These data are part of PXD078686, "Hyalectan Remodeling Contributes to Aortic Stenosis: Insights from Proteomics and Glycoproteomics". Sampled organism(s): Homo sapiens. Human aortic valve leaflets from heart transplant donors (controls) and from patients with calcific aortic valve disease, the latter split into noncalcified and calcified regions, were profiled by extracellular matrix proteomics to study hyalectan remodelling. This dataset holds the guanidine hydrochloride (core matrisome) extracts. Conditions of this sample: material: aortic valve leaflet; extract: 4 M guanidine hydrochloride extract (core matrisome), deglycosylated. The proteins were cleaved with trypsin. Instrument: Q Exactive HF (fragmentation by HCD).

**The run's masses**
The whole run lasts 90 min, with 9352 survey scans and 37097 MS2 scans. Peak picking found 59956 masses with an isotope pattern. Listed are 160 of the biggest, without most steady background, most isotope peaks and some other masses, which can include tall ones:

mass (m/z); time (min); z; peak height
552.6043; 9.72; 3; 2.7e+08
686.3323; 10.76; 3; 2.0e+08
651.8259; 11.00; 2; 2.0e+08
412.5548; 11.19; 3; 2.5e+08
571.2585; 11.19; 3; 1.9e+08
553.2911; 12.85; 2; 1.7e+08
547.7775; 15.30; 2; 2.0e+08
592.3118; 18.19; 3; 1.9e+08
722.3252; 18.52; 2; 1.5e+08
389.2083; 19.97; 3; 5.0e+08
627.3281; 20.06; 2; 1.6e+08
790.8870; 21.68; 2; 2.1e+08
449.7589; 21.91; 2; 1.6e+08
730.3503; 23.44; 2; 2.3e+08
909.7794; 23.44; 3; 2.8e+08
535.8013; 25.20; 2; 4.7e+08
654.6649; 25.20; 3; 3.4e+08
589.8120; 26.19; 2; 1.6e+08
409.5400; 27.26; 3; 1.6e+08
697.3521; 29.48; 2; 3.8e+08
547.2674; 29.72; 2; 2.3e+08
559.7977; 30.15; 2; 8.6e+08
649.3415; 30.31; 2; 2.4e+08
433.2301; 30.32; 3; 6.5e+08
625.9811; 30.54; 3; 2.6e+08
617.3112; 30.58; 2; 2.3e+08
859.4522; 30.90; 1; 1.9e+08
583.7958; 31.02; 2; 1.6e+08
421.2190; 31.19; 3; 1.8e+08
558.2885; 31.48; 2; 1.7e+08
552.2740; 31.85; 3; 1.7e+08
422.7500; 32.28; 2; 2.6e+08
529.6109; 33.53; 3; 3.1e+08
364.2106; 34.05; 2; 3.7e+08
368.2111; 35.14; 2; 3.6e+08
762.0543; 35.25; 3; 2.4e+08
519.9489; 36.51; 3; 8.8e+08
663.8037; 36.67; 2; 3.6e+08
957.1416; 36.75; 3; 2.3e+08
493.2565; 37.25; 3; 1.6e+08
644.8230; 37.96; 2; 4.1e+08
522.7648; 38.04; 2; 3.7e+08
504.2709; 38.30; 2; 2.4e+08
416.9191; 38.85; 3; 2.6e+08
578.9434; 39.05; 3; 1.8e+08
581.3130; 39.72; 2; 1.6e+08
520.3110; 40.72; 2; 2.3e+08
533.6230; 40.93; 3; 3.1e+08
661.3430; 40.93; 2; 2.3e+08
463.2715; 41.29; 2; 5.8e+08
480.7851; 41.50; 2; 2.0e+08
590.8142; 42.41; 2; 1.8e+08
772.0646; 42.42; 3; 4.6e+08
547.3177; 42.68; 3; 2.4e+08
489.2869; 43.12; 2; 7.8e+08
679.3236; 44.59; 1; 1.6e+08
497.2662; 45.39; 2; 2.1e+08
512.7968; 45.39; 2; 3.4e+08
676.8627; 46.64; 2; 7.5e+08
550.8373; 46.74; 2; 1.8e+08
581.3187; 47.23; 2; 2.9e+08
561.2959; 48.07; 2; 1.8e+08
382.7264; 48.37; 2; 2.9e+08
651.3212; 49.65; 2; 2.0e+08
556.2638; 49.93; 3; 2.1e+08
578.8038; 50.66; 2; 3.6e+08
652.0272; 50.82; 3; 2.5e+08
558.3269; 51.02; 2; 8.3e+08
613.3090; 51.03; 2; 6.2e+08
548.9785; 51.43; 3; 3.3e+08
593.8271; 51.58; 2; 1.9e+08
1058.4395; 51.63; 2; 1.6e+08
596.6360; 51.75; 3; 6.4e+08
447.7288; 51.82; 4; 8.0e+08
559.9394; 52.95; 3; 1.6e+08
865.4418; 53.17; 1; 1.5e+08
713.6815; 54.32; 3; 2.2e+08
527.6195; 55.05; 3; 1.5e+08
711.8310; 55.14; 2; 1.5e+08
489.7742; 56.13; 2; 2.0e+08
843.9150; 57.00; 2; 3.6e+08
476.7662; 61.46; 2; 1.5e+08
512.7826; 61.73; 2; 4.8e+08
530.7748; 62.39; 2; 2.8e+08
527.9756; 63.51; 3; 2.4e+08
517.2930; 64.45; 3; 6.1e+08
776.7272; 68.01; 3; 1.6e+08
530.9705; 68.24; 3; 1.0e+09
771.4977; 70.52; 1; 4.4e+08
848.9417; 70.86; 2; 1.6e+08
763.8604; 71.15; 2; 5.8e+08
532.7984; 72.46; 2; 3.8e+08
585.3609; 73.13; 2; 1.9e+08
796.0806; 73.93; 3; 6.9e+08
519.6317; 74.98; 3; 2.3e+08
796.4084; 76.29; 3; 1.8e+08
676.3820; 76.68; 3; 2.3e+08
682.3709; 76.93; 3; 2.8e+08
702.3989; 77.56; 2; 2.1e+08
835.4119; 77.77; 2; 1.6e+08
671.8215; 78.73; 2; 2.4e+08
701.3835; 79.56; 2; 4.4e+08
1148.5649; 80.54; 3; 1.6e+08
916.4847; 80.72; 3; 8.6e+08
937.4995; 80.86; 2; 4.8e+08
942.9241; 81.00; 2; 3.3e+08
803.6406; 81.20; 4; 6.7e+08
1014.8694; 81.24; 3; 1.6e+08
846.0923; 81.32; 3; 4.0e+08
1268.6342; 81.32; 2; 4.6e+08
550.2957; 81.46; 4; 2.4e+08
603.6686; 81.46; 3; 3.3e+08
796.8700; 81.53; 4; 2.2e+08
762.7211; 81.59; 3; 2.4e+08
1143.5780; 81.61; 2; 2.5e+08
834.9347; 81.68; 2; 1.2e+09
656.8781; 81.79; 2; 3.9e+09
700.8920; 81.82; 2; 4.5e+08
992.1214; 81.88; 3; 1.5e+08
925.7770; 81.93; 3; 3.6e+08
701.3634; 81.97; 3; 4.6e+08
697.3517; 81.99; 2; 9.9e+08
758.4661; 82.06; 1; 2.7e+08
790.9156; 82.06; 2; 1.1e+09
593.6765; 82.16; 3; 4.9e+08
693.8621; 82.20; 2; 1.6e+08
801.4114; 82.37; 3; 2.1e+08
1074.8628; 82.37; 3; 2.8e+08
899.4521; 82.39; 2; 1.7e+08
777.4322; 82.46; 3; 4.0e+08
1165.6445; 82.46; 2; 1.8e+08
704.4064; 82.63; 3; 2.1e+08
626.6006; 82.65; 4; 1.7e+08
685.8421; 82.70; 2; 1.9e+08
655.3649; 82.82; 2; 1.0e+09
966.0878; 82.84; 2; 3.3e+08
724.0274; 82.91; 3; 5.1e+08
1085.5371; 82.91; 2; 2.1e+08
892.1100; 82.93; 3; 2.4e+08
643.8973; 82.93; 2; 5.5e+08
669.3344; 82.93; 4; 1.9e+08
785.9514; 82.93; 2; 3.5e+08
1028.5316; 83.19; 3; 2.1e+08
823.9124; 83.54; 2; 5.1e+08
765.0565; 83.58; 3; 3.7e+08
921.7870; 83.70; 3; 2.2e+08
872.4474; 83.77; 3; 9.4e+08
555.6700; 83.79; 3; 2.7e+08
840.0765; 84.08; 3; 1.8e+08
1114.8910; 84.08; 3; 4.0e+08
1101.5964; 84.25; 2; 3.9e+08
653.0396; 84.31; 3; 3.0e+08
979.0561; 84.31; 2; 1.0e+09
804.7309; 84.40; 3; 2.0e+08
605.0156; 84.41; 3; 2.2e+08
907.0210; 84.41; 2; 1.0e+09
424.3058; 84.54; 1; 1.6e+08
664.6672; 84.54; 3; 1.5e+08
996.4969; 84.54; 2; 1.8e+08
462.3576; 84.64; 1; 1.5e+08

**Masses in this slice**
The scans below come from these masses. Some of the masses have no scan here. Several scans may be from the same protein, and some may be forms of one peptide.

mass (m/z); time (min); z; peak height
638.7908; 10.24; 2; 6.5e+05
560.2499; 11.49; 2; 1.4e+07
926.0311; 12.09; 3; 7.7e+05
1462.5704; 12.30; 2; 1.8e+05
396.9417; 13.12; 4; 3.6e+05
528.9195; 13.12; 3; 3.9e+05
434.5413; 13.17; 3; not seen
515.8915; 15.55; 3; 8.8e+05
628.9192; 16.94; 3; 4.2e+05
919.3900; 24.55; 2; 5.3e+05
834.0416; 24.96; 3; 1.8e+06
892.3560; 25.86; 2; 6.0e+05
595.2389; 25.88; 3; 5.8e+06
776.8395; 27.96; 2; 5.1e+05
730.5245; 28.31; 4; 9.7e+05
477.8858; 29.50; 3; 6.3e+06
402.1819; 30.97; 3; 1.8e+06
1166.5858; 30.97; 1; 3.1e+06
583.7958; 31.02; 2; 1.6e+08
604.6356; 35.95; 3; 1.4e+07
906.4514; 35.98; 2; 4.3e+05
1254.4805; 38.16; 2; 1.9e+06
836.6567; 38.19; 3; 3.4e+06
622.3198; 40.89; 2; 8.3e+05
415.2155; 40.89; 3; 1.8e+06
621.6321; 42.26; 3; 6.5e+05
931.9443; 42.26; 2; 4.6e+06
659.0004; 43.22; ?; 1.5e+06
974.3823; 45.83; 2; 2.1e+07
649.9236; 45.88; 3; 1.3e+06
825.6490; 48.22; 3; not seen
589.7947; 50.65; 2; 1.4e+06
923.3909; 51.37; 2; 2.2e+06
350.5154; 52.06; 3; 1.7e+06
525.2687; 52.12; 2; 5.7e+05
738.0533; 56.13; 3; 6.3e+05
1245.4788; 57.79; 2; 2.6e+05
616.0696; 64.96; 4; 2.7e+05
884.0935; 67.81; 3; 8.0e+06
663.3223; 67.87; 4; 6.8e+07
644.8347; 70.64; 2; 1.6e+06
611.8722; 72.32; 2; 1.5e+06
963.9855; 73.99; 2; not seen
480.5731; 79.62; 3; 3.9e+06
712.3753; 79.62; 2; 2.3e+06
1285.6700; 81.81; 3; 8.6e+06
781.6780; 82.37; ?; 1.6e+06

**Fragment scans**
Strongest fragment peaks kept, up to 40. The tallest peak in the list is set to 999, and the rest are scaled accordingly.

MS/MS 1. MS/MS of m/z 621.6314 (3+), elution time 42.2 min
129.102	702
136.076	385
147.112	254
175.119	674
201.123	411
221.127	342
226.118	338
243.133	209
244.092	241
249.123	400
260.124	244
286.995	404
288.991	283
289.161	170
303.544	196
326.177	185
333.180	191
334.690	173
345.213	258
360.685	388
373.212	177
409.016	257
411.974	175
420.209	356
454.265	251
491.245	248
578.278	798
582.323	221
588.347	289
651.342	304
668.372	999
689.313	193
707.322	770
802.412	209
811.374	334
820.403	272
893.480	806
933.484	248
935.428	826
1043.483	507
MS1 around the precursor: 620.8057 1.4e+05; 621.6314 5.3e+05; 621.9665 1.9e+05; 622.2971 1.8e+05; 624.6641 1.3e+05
Peptide candidates:
* LPVGSQC[+57.0215]SVDLESASGEK: confident
Explained peaks: 129.102: y1-H2O, 147.112: y1, 333.180: y3, 420.209: y4, 454.265: b5, 491.245: y5, 578.278: y6, 582.323: b6, 689.313: y7-H2O, 707.322: y7, 811.374: b8-H2O, 820.403: y8, 935.428: y9, 1043.483: b10

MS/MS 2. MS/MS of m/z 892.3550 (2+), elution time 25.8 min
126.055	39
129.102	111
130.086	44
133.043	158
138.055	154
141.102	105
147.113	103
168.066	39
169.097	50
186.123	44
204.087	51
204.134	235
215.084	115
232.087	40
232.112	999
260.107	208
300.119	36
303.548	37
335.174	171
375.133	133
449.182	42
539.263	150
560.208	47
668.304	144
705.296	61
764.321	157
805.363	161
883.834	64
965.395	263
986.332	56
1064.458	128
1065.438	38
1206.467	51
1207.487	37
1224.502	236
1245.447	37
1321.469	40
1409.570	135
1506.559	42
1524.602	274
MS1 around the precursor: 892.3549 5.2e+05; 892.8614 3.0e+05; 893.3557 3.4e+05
Peptide candidates:
* C[+57.0215]VN[+0.9840]GQC[+57.0215]VC[+57.0215]HEGFMGK: confident
Explained peaks: 129.102: y1-H2O, 130.086: y1-NH3, 133.043: a1, 147.113: y1, 186.123: y2-H2O, 204.134: y2, 232.112: a2, 260.107: b2, 335.174: y3, 375.133: b3, 539.263: y5, 560.208: b5, 668.304: y6, 705.296: y12^2, 805.363: y7, 883.834: precursor-NH3^2, 965.395: y8, 1064.458: y9, 1206.467: y10-H2O, 1224.502: y10, 1245.447: b10, 1409.570: y12, 1524.602: y13

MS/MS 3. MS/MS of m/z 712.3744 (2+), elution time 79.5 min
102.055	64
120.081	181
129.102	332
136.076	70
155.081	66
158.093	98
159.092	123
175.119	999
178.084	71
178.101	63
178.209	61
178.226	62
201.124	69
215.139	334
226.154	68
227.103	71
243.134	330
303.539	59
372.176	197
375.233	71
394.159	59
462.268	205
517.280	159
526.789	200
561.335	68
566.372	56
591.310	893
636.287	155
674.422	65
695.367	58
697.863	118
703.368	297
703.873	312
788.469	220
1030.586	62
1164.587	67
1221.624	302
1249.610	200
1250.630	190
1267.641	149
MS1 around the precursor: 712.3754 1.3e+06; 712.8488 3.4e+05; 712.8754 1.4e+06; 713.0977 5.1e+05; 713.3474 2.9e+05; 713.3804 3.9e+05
Peptide candidates:
* LEELENLVSSLR, carrying a sodium ion in place of a proton (+21.982 Da) at an undetermined site: probable
Explained peaks: 102.055: imm. E, 158.093: y1-NH3, 175.119: y1, 201.124: int SL, 215.139: a2, 243.134: b2, 375.233: y3, 394.159: b3, 462.268: y4, 561.335: y5, 591.310: y10^2, 636.287: b5, 674.422: y6, 703.368: precursor-H2O^2, 703.873: precursor-H2O^2+i, 788.469: y7, 1030.586: y9, 1164.587: y10-NH3

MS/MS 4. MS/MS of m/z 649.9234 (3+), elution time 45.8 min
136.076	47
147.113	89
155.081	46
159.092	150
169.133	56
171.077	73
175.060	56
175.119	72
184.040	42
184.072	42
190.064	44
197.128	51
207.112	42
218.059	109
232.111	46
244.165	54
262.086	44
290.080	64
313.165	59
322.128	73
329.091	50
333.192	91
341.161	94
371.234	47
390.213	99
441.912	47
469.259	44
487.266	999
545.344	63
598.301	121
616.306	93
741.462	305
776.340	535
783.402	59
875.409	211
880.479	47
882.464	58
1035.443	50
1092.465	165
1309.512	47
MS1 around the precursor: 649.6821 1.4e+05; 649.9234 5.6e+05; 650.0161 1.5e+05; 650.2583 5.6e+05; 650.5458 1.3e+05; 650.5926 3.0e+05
Peptide candidates:
* GN[+0.9840]FSTEGC[+57.0215]GC[+57.0215]VC[+57.0215]EPGWK with an M+2 precursor: probable
Explained peaks: 147.113: y1, 155.081: int PG, 159.092: imm. W, 190.064: int GC[+57.0215]-CO, 218.059: int GC[+57.0215], 262.086: int C[+57.0215]E-CO, 290.080: int C[+57.0215]E, 333.192: y2, 341.161: int PGW, 390.213: y3, 469.259: y4-H2O, 487.266: y4, 598.301: y5-H2O, 616.306: y5, 776.340: y6, 875.409: y7, 1035.443: y8, 1092.465: y9, 1309.512: y11

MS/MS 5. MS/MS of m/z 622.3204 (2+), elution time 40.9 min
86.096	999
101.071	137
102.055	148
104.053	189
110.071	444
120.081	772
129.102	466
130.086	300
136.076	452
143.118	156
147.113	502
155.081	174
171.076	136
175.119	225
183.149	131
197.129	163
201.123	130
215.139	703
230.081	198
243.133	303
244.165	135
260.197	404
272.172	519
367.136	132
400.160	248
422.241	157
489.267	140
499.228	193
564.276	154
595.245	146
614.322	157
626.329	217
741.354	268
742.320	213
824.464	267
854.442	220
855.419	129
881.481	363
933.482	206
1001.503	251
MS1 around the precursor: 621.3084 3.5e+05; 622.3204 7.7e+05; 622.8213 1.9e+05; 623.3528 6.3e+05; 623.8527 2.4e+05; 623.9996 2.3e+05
Peptide candidates:
* ELFLDHNDLK: confident
Explained peaks: 86.096: imm. L/I, 102.055: a1, 110.071: imm. H, 120.081: imm. F, 129.102: y1-H2O, 130.086: y1-NH3, 147.113: y1, 215.139: a2, 243.133: b2, 260.197: y2, 367.136: int DHN, 489.267: y4, 626.329: y5, 741.354: y6, 854.442: y7, 1001.503: y8

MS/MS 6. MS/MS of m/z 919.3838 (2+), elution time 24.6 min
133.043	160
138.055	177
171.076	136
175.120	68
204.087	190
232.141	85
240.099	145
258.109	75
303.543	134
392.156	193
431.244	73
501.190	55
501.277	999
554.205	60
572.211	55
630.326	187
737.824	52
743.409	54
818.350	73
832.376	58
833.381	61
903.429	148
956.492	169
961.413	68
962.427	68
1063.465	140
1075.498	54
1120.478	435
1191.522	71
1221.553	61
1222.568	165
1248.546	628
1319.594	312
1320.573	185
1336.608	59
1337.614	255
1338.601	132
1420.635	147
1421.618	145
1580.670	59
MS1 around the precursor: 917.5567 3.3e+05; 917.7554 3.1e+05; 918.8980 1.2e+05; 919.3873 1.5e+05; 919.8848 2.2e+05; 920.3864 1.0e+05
Peptide candidates:
* EQC[+57.0215]TAGAGC[+57.0215]C[+57.0215]LQ[+0.9840]PATGR: confident
Explained peaks: 133.043: imm. C(cam), 175.120: y1, 232.141: y2, 240.099: b2-H2O, 258.109: b2, 501.277: y5, 572.211: b5-H2O, 630.326: y6, 743.409: y7, 903.429: y8, 1063.465: y9, 1120.478: y10, 1191.522: y11, 1248.546: y12, 1319.594: y13, 1420.635: y14, 1580.670: y15

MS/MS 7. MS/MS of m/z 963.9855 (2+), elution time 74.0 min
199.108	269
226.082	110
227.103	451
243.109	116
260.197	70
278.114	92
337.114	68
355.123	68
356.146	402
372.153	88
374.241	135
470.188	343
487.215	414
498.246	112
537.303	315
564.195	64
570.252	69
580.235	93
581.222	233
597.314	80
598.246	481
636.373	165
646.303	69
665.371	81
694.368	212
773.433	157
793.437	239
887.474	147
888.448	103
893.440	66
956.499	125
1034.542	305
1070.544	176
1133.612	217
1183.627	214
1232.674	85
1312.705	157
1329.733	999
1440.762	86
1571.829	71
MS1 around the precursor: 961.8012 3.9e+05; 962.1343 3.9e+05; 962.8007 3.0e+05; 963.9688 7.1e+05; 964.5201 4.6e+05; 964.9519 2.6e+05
Peptide candidates:
* PEENQPVVFNHVYNIK: confident
Explained peaks: 199.108: a2, 227.103: b2, 243.109: int NQ, 260.197: y2, 278.114: int YN, 356.146: b3, 372.153: int ENQ, 374.241: y3, 470.188: b4, 498.246: int VFNH, 537.303: y4, 570.252: a5, 580.235: b5-H2O, 581.222: b5-NH3, 598.246: b5, 636.373: y5, 646.303: b11^2, 665.371: y11^2, 694.368: int PVVFNH, 773.433: y6, 887.474: y7, 893.440: b8, 1034.542: y8, 1133.612: y9, 1232.674: y10, 1312.705: y11-NH3, 1329.733: y11, 1440.762: y12-NH3, 1571.829: y13

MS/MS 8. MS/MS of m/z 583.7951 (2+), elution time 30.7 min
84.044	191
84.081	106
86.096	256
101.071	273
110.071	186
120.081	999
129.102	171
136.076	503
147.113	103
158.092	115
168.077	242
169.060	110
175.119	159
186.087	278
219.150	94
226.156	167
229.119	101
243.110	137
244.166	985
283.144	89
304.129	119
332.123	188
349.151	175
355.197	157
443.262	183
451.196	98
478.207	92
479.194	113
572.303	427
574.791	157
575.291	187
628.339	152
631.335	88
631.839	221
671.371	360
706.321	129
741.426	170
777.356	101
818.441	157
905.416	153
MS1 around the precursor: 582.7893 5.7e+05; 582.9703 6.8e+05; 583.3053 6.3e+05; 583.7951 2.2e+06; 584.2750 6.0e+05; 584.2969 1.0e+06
Peptide candidates:
* QGYFVEAQPK: confident
Explained peaks: 84.044: imm. E-H2O, 84.081: imm. K-NH3, 101.071: a1, 120.081: imm. F, 129.102: y1-H2O, 136.076: imm. Y, 147.113: y1, 158.092: a2, 168.077: b2-H2O, 169.060: b2-NH3, 186.087: b2, 226.156: y2-H2O, 229.119: int VE, 244.166: y2, 332.123: b3-NH3, 349.151: b3, 355.197: y3-NH3, 443.262: y4, 478.207: b4-H2O, 479.194: b4-NH3, 572.303: y5, 574.791: precursor-H2O^2, 575.291: precursor-H2O^2+i, 671.371: y6, 706.321: b6-H2O, 777.356: b7-H2O, 818.441: y7, 905.416: b8-H2O

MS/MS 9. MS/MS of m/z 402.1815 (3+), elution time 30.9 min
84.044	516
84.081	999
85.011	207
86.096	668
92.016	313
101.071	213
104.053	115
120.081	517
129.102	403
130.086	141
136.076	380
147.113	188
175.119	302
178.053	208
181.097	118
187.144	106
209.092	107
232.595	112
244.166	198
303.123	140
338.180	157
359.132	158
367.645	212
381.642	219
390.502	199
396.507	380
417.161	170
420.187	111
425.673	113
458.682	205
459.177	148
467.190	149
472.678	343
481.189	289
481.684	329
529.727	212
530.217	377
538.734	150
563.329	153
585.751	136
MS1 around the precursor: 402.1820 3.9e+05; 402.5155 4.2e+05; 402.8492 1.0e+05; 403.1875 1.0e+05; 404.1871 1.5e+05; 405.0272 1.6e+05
Peptide candidates:
* QGYFVEAQPK + a calcium ion in place of two protons (+37.947 Da) (site open): unlikely
Explained peaks: 84.044: imm. Q-NH3, 84.081: imm. K-NH3, 101.071: a1, 120.081: imm. F, 129.102: y1-H2O, 130.086: y1-NH3, 136.076: imm. Y, 147.113: y1, 244.166: y2, 396.507: precursor-NH3^3, 420.187: y7-NH3^2, 529.727: y9-H2O^2, 530.217: y9-NH3^2, 538.734: y9^2

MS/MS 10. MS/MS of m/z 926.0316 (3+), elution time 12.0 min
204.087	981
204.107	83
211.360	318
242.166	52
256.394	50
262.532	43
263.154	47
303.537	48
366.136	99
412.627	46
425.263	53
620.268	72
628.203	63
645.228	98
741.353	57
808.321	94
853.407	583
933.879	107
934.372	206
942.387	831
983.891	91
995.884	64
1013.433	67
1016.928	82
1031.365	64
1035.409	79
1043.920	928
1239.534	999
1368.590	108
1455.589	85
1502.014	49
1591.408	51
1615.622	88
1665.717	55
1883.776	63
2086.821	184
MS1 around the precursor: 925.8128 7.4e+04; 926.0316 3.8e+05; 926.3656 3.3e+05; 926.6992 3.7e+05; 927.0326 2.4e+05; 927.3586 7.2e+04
Peptide candidates:
* GPN[+892.3172]C[+57.0215]SEPEC[+57.0215]PGNC[+57.0215]HLR: probable
Explained peaks: 204.087: oxonium HexNAc, 366.136: oxonium HexHexNAc, 425.263: y3, 620.268: y10^2, 628.203: b6-NH3, 645.228: b6, 808.321: y13^2, 853.407: y7, 942.387: Y0^2, 1013.433: y8, 1031.365: b9, 1043.920: Y1^2, 1239.534: y10, 1368.590: y11, 1455.589: y12, 1615.622: y13, 1883.776: Y0, 2086.821: Y1

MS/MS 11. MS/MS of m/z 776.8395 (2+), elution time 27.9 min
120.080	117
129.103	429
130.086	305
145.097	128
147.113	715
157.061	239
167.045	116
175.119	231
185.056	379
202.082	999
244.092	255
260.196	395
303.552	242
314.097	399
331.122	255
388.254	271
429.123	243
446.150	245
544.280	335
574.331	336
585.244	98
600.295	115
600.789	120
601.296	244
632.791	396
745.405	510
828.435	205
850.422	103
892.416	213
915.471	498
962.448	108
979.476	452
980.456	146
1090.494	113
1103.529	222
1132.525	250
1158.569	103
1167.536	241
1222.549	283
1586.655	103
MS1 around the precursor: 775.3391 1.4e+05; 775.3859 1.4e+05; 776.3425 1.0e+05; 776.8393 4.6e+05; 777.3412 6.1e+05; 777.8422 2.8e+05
Peptide candidates:
* SNEDQSM[+15.9949]GNWQIK: confident
Explained peaks: 129.103: y1-H2O, 130.086: y1-NH3, 147.113: y1, 185.056: b2-NH3, 202.082: b2, 244.092: int NE, 260.196: y2, 314.097: b3-NH3, 331.122: b3, 388.254: y3, 429.123: b4-NH3, 446.150: b4, 574.331: y4, 745.405: y6, 828.435: y7-CH4SO, 915.471: y8-CH4SO, 962.448: y8-NH3, 979.476: y8, 1090.494: y9-NH3, 1222.549: y10

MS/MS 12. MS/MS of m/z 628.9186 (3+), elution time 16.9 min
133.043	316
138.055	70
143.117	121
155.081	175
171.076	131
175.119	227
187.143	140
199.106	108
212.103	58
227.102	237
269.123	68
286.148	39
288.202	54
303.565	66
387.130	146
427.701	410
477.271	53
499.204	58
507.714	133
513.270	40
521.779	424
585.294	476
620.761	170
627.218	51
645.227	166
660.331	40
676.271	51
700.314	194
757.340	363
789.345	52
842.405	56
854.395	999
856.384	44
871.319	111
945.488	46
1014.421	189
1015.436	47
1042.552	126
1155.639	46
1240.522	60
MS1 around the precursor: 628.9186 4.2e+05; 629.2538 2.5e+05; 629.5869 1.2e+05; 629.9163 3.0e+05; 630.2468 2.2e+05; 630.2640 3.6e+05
Peptide candidates:
* GPNC[+57.0215]SEPEC[+57.0215]PGN[+0.9840]C[+57.0215]HLR: confident
Explained peaks: 133.043: imm. C(cam), 155.081: b2, 175.119: y1, 199.106: int EP-CO, 212.103: int PN, 227.102: int EP, 269.123: b3, 288.202: y2, 387.130: int PEC[+57.0215], 427.701: y7^2, 499.204: y8-NH3^2, 507.714: y8^2, 585.294: y4, 620.761: y10^2, 627.218: b6-H2O, 645.227: b6, 676.271: y11-H2O^2, 700.314: y5, 757.340: y6, 854.395: y7, 871.319: b8, 1014.421: y8, 1240.522: y10

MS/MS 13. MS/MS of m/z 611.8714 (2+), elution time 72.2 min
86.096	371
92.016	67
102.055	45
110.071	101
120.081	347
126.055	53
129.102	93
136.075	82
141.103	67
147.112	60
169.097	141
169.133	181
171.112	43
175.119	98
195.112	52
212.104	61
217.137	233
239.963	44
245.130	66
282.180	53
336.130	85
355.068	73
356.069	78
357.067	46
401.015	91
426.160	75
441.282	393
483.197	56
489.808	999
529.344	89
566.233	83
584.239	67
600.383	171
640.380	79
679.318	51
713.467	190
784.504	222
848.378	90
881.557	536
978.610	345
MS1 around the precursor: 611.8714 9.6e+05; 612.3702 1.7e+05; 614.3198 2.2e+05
Peptide candidates:
* IMPPALALQLR: confident
Explained peaks: 86.096: imm. L/I, 141.103: int PA-CO, 169.097: int PA, 175.119: y1, 195.112: int PP, 217.137: a2, 245.130: b2, 282.180: int PAL, 441.282: y8^2, 489.808: y9^2, 529.344: y4, 600.383: y5, 713.467: y6, 784.504: y7, 881.557: y8, 978.610: y9

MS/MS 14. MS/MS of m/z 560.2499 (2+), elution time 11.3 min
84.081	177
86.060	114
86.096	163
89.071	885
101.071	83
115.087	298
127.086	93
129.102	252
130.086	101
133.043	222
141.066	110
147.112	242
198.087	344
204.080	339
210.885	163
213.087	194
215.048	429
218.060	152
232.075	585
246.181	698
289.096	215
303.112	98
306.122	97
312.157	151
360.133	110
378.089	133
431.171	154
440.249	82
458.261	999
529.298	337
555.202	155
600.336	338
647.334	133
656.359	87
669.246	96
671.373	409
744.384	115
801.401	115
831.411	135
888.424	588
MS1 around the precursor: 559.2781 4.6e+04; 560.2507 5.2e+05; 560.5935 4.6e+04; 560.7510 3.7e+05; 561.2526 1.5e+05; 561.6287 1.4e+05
Peptide candidates:
* AC[+57.0215]GC[+57.0215]AAAPDVK: confident
Explained peaks: 84.081: imm. K-NH3, 129.102: y1-H2O, 130.086: y1-NH3, 133.043: imm. C(cam), 147.112: y1, 204.080: a2, 213.087: int PD, 218.060: int C[+57.0215]G, 232.075: b2, 246.181: y2, 289.096: b3, 303.112: int C[+57.0215]AA, 312.157: int PDV, 360.133: int GC[+57.0215]AA, 378.089: int C[+57.0215]GC[+57.0215], 440.249: y4-H2O, 458.261: y4, 529.298: y5, 600.336: y6, 671.373: y7, 831.411: y8, 888.424: y9

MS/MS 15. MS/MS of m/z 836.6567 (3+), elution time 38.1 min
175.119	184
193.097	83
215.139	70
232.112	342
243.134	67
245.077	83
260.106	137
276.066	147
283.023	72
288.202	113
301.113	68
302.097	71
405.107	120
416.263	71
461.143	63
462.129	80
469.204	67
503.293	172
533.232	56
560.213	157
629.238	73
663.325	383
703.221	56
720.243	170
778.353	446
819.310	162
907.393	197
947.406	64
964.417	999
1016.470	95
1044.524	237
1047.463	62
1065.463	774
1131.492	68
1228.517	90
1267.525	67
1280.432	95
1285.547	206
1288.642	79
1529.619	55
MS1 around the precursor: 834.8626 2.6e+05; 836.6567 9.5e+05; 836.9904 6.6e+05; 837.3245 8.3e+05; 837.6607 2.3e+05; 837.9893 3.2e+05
Peptide candidates:
* C[+57.0215]VN[+0.9840]GQC[+57.0215]VC[+57.0215]DEGYTGEDC[+57.0215]SQLR: probable
Explained peaks: 175.119: y1, 232.112: a2, 245.077: int DE, 260.106: b2, 276.066: int C[+57.0215]D, 288.202: y2, 301.113: int N[+0.9840]GQ, 302.097: int DEG, 405.107: int C[+57.0215]DE, 416.263: y3, 461.143: int N[+0.9840]GQC[+57.0215], 462.129: int C[+57.0215]DEG, 503.293: y4, 533.232: y9^2, 560.213: b5, 663.325: y5, 703.221: b6-NH3, 720.243: b6, 778.353: y6, 819.310: b7, 907.393: y7, 964.417: y8, 1065.463: y9, 1228.517: y10, 1267.525: y11-H2O, 1280.432: b11, 1285.547: y11, 1529.619: y13

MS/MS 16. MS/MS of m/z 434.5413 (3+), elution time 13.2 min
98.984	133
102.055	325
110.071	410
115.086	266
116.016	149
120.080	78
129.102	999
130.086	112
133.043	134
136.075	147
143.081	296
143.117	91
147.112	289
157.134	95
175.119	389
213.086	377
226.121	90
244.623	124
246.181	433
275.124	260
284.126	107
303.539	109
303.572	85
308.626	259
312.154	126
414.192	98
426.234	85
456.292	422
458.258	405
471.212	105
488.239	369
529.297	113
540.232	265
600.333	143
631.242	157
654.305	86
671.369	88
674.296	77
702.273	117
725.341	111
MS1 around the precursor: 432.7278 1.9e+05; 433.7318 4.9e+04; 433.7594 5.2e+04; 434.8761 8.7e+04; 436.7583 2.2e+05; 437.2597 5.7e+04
Compared with scan 14, this peptide measures about 182.12 Da heavier. The peaks in common include scan 14's y1, y2, y4, y5, y6 and y7. Moved by the same mass: that scan's b2 to 414.192 (b3 here), b3 to 471.212 (b4 here).
Peptide candidates:
* [+26.0157]-RAC[+57.0215]GC[+57.0215]AAAPDVK: probable
Explained peaks: 129.102: y1-H2O, 130.086: y1-NH3, 133.043: imm. C(cam), 147.112: y1, 246.181: y2, 312.154: int PDV, 414.192: b3, 458.258: y4, 471.212: b4, 529.297: y5, 600.333: y6, 631.242: b5, 671.369: y7, 702.273: b6

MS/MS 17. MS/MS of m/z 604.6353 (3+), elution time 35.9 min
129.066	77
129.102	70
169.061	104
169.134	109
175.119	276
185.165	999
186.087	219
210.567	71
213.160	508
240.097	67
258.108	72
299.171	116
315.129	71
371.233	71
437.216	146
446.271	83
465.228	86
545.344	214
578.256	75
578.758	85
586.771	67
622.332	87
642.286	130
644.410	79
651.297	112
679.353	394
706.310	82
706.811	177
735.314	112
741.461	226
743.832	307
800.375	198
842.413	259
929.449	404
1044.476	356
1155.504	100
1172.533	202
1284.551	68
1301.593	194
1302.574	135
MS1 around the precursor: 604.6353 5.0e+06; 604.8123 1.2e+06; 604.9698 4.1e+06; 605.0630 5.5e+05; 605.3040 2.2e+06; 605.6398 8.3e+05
Peptide candidates:
* IVLGQEQDSYGGKFDR: confident
Explained peaks: 175.119: y1, 185.165: a2, 186.087: int GQ, 213.160: b2, 240.097: int QE-H2O, 258.108: int QE, 299.171: int LGQ, 315.129: int GQE, 437.216: y3, 465.228: y8^2, 578.256: y10-NH3^2, 578.758: y10-NH3^2+i, 586.771: y10^2, 622.332: y5, 642.286: y11-H2O^2, 651.297: y11^2, 679.353: y6, 706.310: y12-H2O^2, 706.811: y12-NH3^2, 735.314: y13-NH3^2, 743.832: y13^2, 800.375: y14^2, 842.413: y7, 929.449: y8, 1044.476: y9, 1155.504: y10-NH3, 1172.533: y10, 1284.551: y11-NH3

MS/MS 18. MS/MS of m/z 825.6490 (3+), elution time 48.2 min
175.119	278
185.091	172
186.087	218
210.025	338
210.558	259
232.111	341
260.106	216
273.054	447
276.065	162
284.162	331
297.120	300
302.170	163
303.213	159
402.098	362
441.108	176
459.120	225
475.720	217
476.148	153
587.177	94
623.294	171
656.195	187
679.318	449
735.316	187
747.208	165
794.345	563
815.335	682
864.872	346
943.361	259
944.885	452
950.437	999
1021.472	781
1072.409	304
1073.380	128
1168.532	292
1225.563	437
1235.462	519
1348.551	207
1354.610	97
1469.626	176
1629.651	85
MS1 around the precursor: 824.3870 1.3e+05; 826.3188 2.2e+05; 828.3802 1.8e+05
Peptide candidates:
* C[+39.9949]EEGQC[+57.0215]VC[+57.0215]DEGFAGVDC[+57.0215]SEKR: likely
Explained peaks: 175.119: y1, 186.087: int GQ, 232.111: int C[+57.0215]V-CO, 260.106: int C[+57.0215]V, 273.054: b2, 276.065: int C[+57.0215]D, 303.213: y2, 402.098: b3, 441.108: b4-H2O, 459.120: b4, 475.720: y8^2, 587.177: b5, 679.318: y5, 735.316: y13^2, 747.208: b6, 794.345: y6, 815.335: y14^2, 864.872: y15^2, 944.885: y16^2, 950.437: y8, 1021.472: y9, 1168.532: y10, 1225.563: y11, 1354.610: y12, 1469.626: y13, 1629.651: y14

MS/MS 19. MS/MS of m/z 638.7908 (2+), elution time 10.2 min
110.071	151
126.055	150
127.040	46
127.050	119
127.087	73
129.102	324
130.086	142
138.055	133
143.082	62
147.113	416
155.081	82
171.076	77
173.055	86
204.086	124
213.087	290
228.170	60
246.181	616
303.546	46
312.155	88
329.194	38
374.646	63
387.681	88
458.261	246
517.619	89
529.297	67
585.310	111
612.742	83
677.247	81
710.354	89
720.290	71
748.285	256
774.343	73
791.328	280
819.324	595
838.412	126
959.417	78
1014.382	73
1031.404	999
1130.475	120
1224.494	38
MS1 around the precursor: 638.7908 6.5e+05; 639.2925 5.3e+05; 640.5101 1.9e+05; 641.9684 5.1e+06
Peptide candidates: no confident match

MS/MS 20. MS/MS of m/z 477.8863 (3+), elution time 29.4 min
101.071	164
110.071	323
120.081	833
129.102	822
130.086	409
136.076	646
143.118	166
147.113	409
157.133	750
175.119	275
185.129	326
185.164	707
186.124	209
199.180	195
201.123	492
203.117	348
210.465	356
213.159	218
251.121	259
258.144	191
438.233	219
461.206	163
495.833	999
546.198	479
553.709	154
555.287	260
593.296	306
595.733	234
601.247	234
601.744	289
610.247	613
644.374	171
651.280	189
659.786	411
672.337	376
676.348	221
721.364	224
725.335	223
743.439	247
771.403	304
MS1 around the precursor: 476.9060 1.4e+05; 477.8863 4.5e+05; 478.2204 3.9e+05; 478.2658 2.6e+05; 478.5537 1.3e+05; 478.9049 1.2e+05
Peptide candidates:
* IVLGQEQDSYGGK with a calcium ion in place of two protons (+37.947 Da); the site is not settled: possible
Explained peaks: 101.071: imm. Q, 129.102: y1-H2O, 130.086: y1-NH3, 136.076: imm. Y, 147.113: y1, 185.164: a2, 186.124: y2-H2O, 213.159: b2, 553.709: y10^2, 601.247: y11-H2O^2, 601.744: y11-NH3^2, 610.247: y11^2, 651.280: y12-NH3^2, 659.786: y12^2

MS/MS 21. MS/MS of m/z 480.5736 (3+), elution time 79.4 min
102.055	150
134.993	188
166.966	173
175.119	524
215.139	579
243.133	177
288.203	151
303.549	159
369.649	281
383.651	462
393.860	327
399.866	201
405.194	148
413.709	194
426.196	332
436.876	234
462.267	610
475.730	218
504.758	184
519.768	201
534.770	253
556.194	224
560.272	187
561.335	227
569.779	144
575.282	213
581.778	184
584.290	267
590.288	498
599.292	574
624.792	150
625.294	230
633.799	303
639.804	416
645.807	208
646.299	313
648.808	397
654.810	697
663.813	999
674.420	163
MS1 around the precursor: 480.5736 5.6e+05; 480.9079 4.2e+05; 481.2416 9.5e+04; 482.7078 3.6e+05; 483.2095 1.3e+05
Against scan 3, this peptide measures about 15.96 Da heavier. Shared peaks include scan 3's b2, y1, y4, y5 and y6. Shifted by that mass, divided by the ion's charge: scan 3's y10^2 to 599.292.
Peptide candidates:
* LEELENLVSSLR with a calcium ion in place of two protons (+37.947 Da) (unlocalised): probable
Explained peaks: 102.055: imm. E, 175.119: y1, 215.139: a2, 243.133: b2, 288.203: y2, 399.866: y10^3, 462.267: y4, 534.770: y9^2, 561.335: y5, 590.288: y10-H2O^2, 599.292: y10^2, 654.810: y11-H2O^2, 663.813: y11^2, 674.420: y6

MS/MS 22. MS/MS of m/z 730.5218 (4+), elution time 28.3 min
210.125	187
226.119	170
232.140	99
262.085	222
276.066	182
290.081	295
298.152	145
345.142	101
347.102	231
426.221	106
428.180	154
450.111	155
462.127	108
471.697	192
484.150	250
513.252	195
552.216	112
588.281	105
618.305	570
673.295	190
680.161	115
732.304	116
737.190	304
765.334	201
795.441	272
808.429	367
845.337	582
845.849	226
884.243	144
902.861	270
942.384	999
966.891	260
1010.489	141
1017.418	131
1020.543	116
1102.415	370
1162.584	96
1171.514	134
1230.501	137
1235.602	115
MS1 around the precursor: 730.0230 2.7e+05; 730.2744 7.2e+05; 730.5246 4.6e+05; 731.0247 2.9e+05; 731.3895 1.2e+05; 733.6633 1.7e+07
Peptide candidates:
* C[+57.0215]EC[+57.0215]DDGFTGADC[+57.0215]GELKC[+57.0215]PN[+0.9840]GC[+57.0215]SGHGR with an M+2 precursor: probable
Explained peaks: 232.140: y2, 262.085: a2, 276.066: int C[+57.0215]D, 290.081: b2, 345.142: int TGAD, 347.102: int ADC[+57.0215], 426.221: y4, 450.111: b3, 462.127: int DC[+57.0215]GE, 471.697: y9^2, 513.252: y5, 680.161: b5, 737.190: b6, 765.334: y14^2, 845.337: y8, 902.861: y16^2, 942.384: y9, 966.891: y18^2, 1017.418: y19^2, 1102.415: y10, 1230.501: y11

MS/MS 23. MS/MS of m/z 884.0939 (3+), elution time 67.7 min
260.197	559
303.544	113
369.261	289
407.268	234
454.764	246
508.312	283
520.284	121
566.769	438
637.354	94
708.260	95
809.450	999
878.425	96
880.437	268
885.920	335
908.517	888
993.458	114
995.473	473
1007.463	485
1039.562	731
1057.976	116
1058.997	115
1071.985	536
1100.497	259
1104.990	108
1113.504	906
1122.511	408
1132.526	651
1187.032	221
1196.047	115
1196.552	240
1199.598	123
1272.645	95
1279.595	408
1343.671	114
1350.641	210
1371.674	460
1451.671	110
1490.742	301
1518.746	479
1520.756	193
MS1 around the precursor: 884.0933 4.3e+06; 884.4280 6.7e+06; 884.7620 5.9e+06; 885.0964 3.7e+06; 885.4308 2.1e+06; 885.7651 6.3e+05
Peptide candidates:
* LVRPEVDVMC[+57.0215]TAFHDNEETFLK: confident
Explained peaks: 260.197: y2, 369.261: b3, 407.268: y3, 454.764: b8^2, 508.312: y4, 520.284: b9^2, 566.769: y9^2, 637.354: y5, 809.450: b7, 878.425: precursor-NH3^3, 880.437: y7, 885.920: b15^2, 908.517: b8, 995.473: y8, 1007.463: b17^2, 1039.562: b9, 1071.985: b18^2, 1113.504: b19-H2O^2, 1122.511: b19^2, 1132.526: y9, 1187.032: b20-H2O^2, 1196.047: b20^2, 1196.552: b20^2+i, 1199.598: b10, 1279.595: y10, 1350.641: y11, 1371.674: b12, 1451.671: y12, 1490.742: a13, 1518.746: b13

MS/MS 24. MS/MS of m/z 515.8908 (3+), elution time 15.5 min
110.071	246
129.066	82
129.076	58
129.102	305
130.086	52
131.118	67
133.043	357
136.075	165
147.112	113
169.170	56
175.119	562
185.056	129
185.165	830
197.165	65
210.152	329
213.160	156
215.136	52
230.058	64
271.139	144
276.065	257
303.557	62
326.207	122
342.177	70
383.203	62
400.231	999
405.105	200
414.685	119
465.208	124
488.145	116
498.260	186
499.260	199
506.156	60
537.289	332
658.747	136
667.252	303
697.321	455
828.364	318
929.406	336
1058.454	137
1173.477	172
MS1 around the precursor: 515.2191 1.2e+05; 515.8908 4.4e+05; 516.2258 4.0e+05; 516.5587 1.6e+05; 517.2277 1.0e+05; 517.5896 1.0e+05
Peptide candidates:
* VLC[+57.0215]DETMC[+57.0215]HPQR: confident
Explained peaks: 110.071: imm. H, 133.043: imm. C(cam), 175.119: y1, 185.165: a2, 213.160: b2, 276.065: int C[+57.0215]D, 383.203: y3-NH3, 400.231: y3, 405.105: int C[+57.0215]DE, 414.685: y6^2, 465.208: y7^2, 506.156: int C[+57.0215]DET, 537.289: y4, 658.747: y10-NH3^2, 667.252: y10^2, 697.321: y5, 828.364: y6, 929.406: y7, 1058.454: y8, 1173.477: y9

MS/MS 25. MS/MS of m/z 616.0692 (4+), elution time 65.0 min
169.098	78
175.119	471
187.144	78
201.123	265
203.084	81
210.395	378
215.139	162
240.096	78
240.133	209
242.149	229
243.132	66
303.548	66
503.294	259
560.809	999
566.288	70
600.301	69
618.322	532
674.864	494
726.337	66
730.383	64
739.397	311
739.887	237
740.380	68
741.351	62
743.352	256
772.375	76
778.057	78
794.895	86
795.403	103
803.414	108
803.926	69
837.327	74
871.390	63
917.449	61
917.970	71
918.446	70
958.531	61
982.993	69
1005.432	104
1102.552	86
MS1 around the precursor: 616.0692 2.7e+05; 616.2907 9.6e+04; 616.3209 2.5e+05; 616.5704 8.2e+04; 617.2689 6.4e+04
Peptide candidates:
* LQEKEDLQELN[+0.9840]DRLAVYIDR: confident
Explained peaks: 175.119: y1, 215.139: int EL-CO, 242.149: b2, 243.132: int EL, 503.294: y8^2, 560.809: y9^2, 566.288: y4, 618.322: y10^2, 674.864: y11^2, 726.337: b6-NH3, 730.383: y12-H2O^2, 743.352: b6, 794.895: y13-NH3^2, 795.403: y13-NH3^2+i, 803.414: y13^2

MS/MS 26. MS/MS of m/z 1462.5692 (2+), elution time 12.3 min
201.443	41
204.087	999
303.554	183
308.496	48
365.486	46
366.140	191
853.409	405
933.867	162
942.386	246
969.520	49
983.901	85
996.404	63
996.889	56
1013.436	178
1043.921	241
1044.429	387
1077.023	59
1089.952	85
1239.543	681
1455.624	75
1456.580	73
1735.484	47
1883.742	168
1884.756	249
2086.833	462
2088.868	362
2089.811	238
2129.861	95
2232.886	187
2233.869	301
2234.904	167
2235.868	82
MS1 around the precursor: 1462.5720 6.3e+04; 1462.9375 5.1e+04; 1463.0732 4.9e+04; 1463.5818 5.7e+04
Peptide candidates:
* GPN[+1038.3751]C[+57.0215]SEPEC[+57.0215]PGNC[+57.0215]HLR with an M+2 precursor: probable
Explained peaks: 204.087: oxonium HexNAc, 366.140: oxonium HexHexNAc, 853.409: y7, 942.386: Y0^2, 996.404: y8-NH3, 1013.436: y8, 1043.921: Y1^2, 1044.429: Y1^2+i, 1239.543: y10, 1455.624: y12, 1883.742: Y0, 1884.756: Y0+i, 2086.833: Y1, 2232.886: Y1+Fuc

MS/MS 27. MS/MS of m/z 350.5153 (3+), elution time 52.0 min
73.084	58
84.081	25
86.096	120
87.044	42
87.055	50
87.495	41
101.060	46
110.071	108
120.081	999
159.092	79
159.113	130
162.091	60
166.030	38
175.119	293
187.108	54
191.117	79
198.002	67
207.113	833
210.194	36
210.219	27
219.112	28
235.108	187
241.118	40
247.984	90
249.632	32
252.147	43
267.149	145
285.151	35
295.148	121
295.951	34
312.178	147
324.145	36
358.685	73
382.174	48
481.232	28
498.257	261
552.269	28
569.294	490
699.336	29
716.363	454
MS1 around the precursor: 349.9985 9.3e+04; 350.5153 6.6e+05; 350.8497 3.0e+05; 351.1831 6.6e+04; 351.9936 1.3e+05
Peptide candidates:
* VSFFAWHR: confident
Explained peaks: 110.071: imm. H, 120.081: imm. F, 159.092: imm. W, 159.113: a2, 175.119: y1, 187.108: b2, 191.117: int FA-CO, 207.113: int SF-CO, 219.112: int FA, 235.108: int SF, 241.118: y3-NH3^2, 249.632: y3^2, 285.151: y4^2, 295.148: y2-NH3, 312.178: y2, 324.145: int WH, 358.685: y5^2, 382.174: int SFF, 481.232: y3-NH3, 498.257: y3, 552.269: y4-NH3, 569.294: y4, 699.336: y5-NH3, 716.363: y5

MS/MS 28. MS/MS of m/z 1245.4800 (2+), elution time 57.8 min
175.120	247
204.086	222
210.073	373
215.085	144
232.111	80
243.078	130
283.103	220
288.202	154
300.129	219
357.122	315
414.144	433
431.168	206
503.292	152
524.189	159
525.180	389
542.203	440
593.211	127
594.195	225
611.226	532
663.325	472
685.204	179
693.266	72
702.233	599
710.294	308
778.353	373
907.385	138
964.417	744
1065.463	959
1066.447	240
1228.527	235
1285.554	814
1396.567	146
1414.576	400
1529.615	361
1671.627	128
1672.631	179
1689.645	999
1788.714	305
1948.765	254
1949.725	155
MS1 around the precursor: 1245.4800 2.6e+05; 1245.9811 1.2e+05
Compared with scan 15, the neutral mass is about 18.00 Da lighter. Shared peaks include that scan's y5, y6, y7, y8, y9, y10, y11 and y13. Moved by the same mass: scan 15's b5 to 542.203, b6 to 702.233.
Peptide candidates:
* C[+39.9949]VNGQC[+57.0215]VC[+57.0215]DEGYTGEDC[+57.0215]SQLR: likely
Explained peaks: 175.120: y1, 215.085: a2, 243.078: b2, 288.202: y2, 300.129: int NGQ, 357.122: b3, 414.144: b4, 503.292: y4, 524.189: b5-H2O, 525.180: b5-NH3, 542.203: b5, 663.325: y5, 685.204: b6-NH3, 702.233: b6, 778.353: y6, 907.385: y7, 964.417: y8, 1065.463: y9, 1228.527: y10, 1285.554: y11, 1396.567: y12-H2O, 1414.576: y12, 1529.615: y13, 1671.627: y14-H2O, 1672.631: y14-NH3, 1689.645: y14, 1788.714: y15, 1948.765: y16

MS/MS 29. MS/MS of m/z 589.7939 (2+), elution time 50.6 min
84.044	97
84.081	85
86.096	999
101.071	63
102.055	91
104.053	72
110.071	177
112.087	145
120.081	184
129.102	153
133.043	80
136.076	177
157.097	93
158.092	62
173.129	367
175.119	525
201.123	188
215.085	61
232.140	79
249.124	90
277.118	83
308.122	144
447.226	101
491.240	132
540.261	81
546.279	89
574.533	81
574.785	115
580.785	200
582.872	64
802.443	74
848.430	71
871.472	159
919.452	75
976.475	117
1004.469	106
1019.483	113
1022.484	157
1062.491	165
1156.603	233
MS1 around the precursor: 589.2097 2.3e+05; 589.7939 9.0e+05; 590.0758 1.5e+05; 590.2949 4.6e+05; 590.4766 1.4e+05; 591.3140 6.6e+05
Peptide candidates:
* VGEYSLYIGR, carrying a sodium ion in place of a proton (+21.982 Da) at an undetermined site: probable
Explained peaks: 86.096: imm. L/I, 112.087: imm. R-NH3, 129.102: a2, 136.076: imm. Y, 157.097: b2, 158.092: y1-NH3, 173.129: int SL-CO, 175.119: y1, 201.123: int SL, 232.140: y2, 308.122: b3, 540.261: y9^2, 580.785: precursor-H2O^2, 871.472: y7, 976.475: a9, 1004.469: b9, 1022.484: y8, 1062.491: y9-NH3

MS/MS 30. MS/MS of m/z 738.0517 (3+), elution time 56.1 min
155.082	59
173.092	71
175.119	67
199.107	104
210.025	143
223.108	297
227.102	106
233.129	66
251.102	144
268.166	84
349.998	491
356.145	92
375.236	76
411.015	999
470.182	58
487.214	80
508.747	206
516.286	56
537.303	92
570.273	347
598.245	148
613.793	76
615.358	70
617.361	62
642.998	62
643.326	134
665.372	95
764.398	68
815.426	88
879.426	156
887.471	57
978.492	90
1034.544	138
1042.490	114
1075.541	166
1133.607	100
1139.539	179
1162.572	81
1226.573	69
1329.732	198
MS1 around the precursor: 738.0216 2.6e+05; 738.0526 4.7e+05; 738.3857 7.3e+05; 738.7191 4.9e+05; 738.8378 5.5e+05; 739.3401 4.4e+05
Compared with scan 7, the neutral mass is about 285.18 Da heavier. Shared peaks include that scan's y4, y7, y8, y9, y11 and y11^2.
Peptide candidates:
* ATLPEENQPVVFNHVYNIK: probable
Explained peaks: 155.082: b2-H2O, 173.092: b2, 268.166: b3-H2O, 537.303: y4, 642.998: y16^3, 643.326: y16^3+i, 665.372: y11^2, 887.471: y7, 1034.544: y8, 1133.607: y9, 1329.732: y11

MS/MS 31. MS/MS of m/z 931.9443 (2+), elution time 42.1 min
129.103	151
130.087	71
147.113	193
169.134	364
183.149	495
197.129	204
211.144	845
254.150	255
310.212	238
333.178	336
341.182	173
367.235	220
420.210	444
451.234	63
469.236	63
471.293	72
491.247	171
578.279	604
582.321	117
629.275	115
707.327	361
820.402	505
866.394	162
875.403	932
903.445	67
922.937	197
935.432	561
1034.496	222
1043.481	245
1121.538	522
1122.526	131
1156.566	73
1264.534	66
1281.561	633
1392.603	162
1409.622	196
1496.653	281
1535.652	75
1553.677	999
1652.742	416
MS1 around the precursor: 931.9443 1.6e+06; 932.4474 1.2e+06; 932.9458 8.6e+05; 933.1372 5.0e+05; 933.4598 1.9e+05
The same neutral mass as scan 1, in a different charge state and at about the same time. Recurring here: that scan's y1, y3, y4, y5, y6, y7, y8 and y9.
Peptide candidates:
* LPVGSQC[+57.0215]SVDLESASGEK: confident
Explained peaks: 129.103: y1-H2O, 130.087: y1-NH3, 147.113: y1, 169.134: int PV-CO, 183.149: a2, 197.129: int PV, 211.144: b2, 254.150: int PVG, 310.212: b3, 333.178: y3, 341.182: int PVGS, 367.235: b4, 420.210: y4, 491.247: y5, 578.279: y6, 582.321: b6, 629.275: int PVGSQC[+57.0215], 707.327: y7, 820.402: y8, 866.394: y17-H2O^2, 875.403: y17^2, 922.937: precursor-H2O^2, 935.432: y9, 1034.496: y10, 1043.481: b10, 1121.538: y11, 1156.566: b11, 1264.534: y12-NH3, 1281.561: y12, 1392.603: y13-NH3, 1409.622: y13, 1496.653: y14, 1535.652: y15-H2O, 1553.677: y15, 1652.742: y16

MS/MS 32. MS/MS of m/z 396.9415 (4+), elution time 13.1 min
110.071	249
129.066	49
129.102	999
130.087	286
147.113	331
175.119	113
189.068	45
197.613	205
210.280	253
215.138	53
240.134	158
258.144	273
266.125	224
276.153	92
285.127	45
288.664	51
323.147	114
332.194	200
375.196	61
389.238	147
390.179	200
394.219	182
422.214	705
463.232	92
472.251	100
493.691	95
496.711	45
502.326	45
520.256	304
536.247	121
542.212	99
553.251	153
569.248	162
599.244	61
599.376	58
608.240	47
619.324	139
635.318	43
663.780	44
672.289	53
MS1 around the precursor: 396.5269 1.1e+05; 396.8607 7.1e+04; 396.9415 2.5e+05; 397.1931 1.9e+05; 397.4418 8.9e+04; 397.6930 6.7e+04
Peptide candidates:
* LKEC[+57.0215]C[+57.0215]EKPLLEK plus a calcium ion in place of two protons (+37.947 Da), site not determined: probable
Explained peaks: 129.102: y1-H2O, 130.087: y1-NH3, 147.113: y1, 258.144: y2-H2O, 276.153: y2, 389.238: y3, 493.691: b7^2, 502.326: y4, 542.212: b8^2, 599.376: y5, 663.780: y10-NH3^2, 672.289: y10^2

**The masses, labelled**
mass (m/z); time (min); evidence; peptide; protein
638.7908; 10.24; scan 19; no label; -
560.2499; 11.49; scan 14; AC[+57.0215]GC[+57.0215]AAAPDVK; TNC
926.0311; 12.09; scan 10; GPN[+892.3172]C[+57.0215]SEPEC[+57.0215]PGNC[+57.0215]HLR; TNC
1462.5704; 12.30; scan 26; GPN[+1038.3751]C[+57.0215]SEPEC[+57.0215]PGNC[+57.0215]HLR with an M+2 precursor; TNC
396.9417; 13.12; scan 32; LKEC[+57.0215]C[+57.0215]EKPLLEK with a calcium ion in place of two protons (+37.947 Da) (unlocalised); ALB
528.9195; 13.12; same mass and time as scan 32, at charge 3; LKEC[+57.0215]C[+57.0215]EKPLLEK with a calcium ion in place of two protons (+37.947 Da); the site is not settled; ALB
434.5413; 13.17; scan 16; [+26.0157]-RAC[+57.0215]GC[+57.0215]AAAPDVK; TNC
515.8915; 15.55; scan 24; VLC[+57.0215]DETMC[+57.0215]HPQR; ECM2
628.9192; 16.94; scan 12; GPNC[+57.0215]SEPEC[+57.0215]PGN[+0.9840]C[+57.0215]HLR; TNC
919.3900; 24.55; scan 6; EQC[+57.0215]TAGAGC[+57.0215]C[+57.0215]LQ[+0.9840]PATGR; TNC
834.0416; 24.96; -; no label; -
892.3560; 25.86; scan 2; C[+57.0215]VN[+0.9840]GQC[+57.0215]VC[+57.0215]HEGFMGK; TNC
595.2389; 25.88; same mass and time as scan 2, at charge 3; C[+57.0215]VN[+0.9840]GQC[+57.0215]VC[+57.0215]HEGFMGK; TNC
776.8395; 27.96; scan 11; SNEDQSM[+15.9949]GNWQIK; LMNA
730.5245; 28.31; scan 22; C[+57.0215]EC[+57.0215]DDGFTGADC[+57.0215]GELKC[+57.0215]PN[+0.9840]GC[+57.0215]SGHGR with an M+2 precursor; TNC
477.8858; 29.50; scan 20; IVLGQEQDSYGGK plus a calcium ion in place of two protons (+37.947 Da), site not determined (only a guess); APCS, if the peptide is right
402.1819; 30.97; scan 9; QGYFVEAQPK + a calcium ion in place of two protons (+37.947 Da) (site open) (only a guess); APCS, if the peptide is right
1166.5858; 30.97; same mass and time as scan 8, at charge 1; QGYFVEAQPK; APCS
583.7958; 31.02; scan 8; QGYFVEAQPK; APCS
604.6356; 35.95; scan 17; IVLGQEQDSYGGKFDR; APCS
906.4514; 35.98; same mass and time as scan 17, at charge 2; IVLGQEQDSYGGKFDR; APCS
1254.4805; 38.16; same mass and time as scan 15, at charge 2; C[+57.0215]VN[+0.9840]GQC[+57.0215]VC[+57.0215]DEGYTGEDC[+57.0215]SQLR; TNC
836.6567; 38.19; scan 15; C[+57.0215]VN[+0.9840]GQC[+57.0215]VC[+57.0215]DEGYTGEDC[+57.0215]SQLR; TNC
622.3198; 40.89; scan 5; ELFLDHNDLK; ECM2
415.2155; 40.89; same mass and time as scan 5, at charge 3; ELFLDHNDLK; ECM2
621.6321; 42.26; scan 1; LPVGSQC[+57.0215]SVDLESASGEK; TNC
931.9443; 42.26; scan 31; LPVGSQC[+57.0215]SVDLESASGEK; TNC
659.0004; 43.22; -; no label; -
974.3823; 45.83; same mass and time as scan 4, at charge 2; GN[+0.9840]FSTEGC[+57.0215]GC[+57.0215]VC[+57.0215]EPGWK with an M+2 precursor; TNC
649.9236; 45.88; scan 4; GN[+0.9840]FSTEGC[+57.0215]GC[+57.0215]VC[+57.0215]EPGWK with an M+2 precursor; TNC
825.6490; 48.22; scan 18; C[+39.9949]EEGQC[+57.0215]VC[+57.0215]DEGFAGVDC[+57.0215]SEKR (uncertain); TNC, if the peptide is right
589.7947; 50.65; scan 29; VGEYSLYIGR, carrying a sodium ion in place of a proton (+21.982 Da) at an undetermined site; APCS
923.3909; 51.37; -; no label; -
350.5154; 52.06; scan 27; VSFFAWHR; CLEC11A
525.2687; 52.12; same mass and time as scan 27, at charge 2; VSFFAWHR; CLEC11A
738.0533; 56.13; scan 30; ATLPEENQPVVFNHVYNIK; TNC
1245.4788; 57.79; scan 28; C[+39.9949]VNGQC[+57.0215]VC[+57.0215]DEGYTGEDC[+57.0215]SQLR (uncertain); TNC, if the peptide is right
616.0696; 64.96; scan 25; LQEKEDLQELN[+0.9840]DRLAVYIDR; LMNA
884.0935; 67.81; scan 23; LVRPEVDVMC[+57.0215]TAFHDNEETFLK; ALB
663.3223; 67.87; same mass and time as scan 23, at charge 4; LVRPEVDVMC[+57.0215]TAFHDNEETFLK; ALB
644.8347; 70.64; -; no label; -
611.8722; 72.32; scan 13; IMPPALALQLR; SRPX
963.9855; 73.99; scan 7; PEENQPVVFNHVYNIK; TNC
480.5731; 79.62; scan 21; LEELENLVSSLR with a calcium ion in place of two protons (+37.947 Da); the site is not settled; TNC
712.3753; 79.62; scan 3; LEELENLVSSLR and a sodium ion in place of a proton (+21.982 Da), position not fixed by the fragments; TNC
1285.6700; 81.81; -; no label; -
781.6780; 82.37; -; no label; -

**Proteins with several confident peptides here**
- Scans 1, 2, 3, 4, 6, 7, 10, 12, 14, 15, 16, 21, 22, 26, 30 and 31: 12 peptides of Tenascin (TNC, P24821). These scans cover residues 39-75, 109-120, 126-154, 165-197, 392-438 and 542-556 of its 2201 residues. Scans 18 and 28 may belong here too.
- Scans 5 and 24: 2 peptides of Extracellular matrix protein 2 (ECM2, O94769). These scans cover residues 131-142 and 612-621 of its 699 residues.
- Scans 8, 17 and 29: 3 peptides of Serum amyloid P-component (APCS, P02743). These scans cover residues 87-96 and 140-165 of its 223 residues. Scans 9 and 20 may belong here too.
- Scans 11 and 25: 2 peptides of Prelamin-A/C (LMNA, P02545). These scans cover residues 29-48 and 458-470 of its 664 residues.
- Scans 23 and 32: 2 peptides of Albumin (ALB, P02768). These scans cover residues 139-160 and 299-310 of its 609 residues.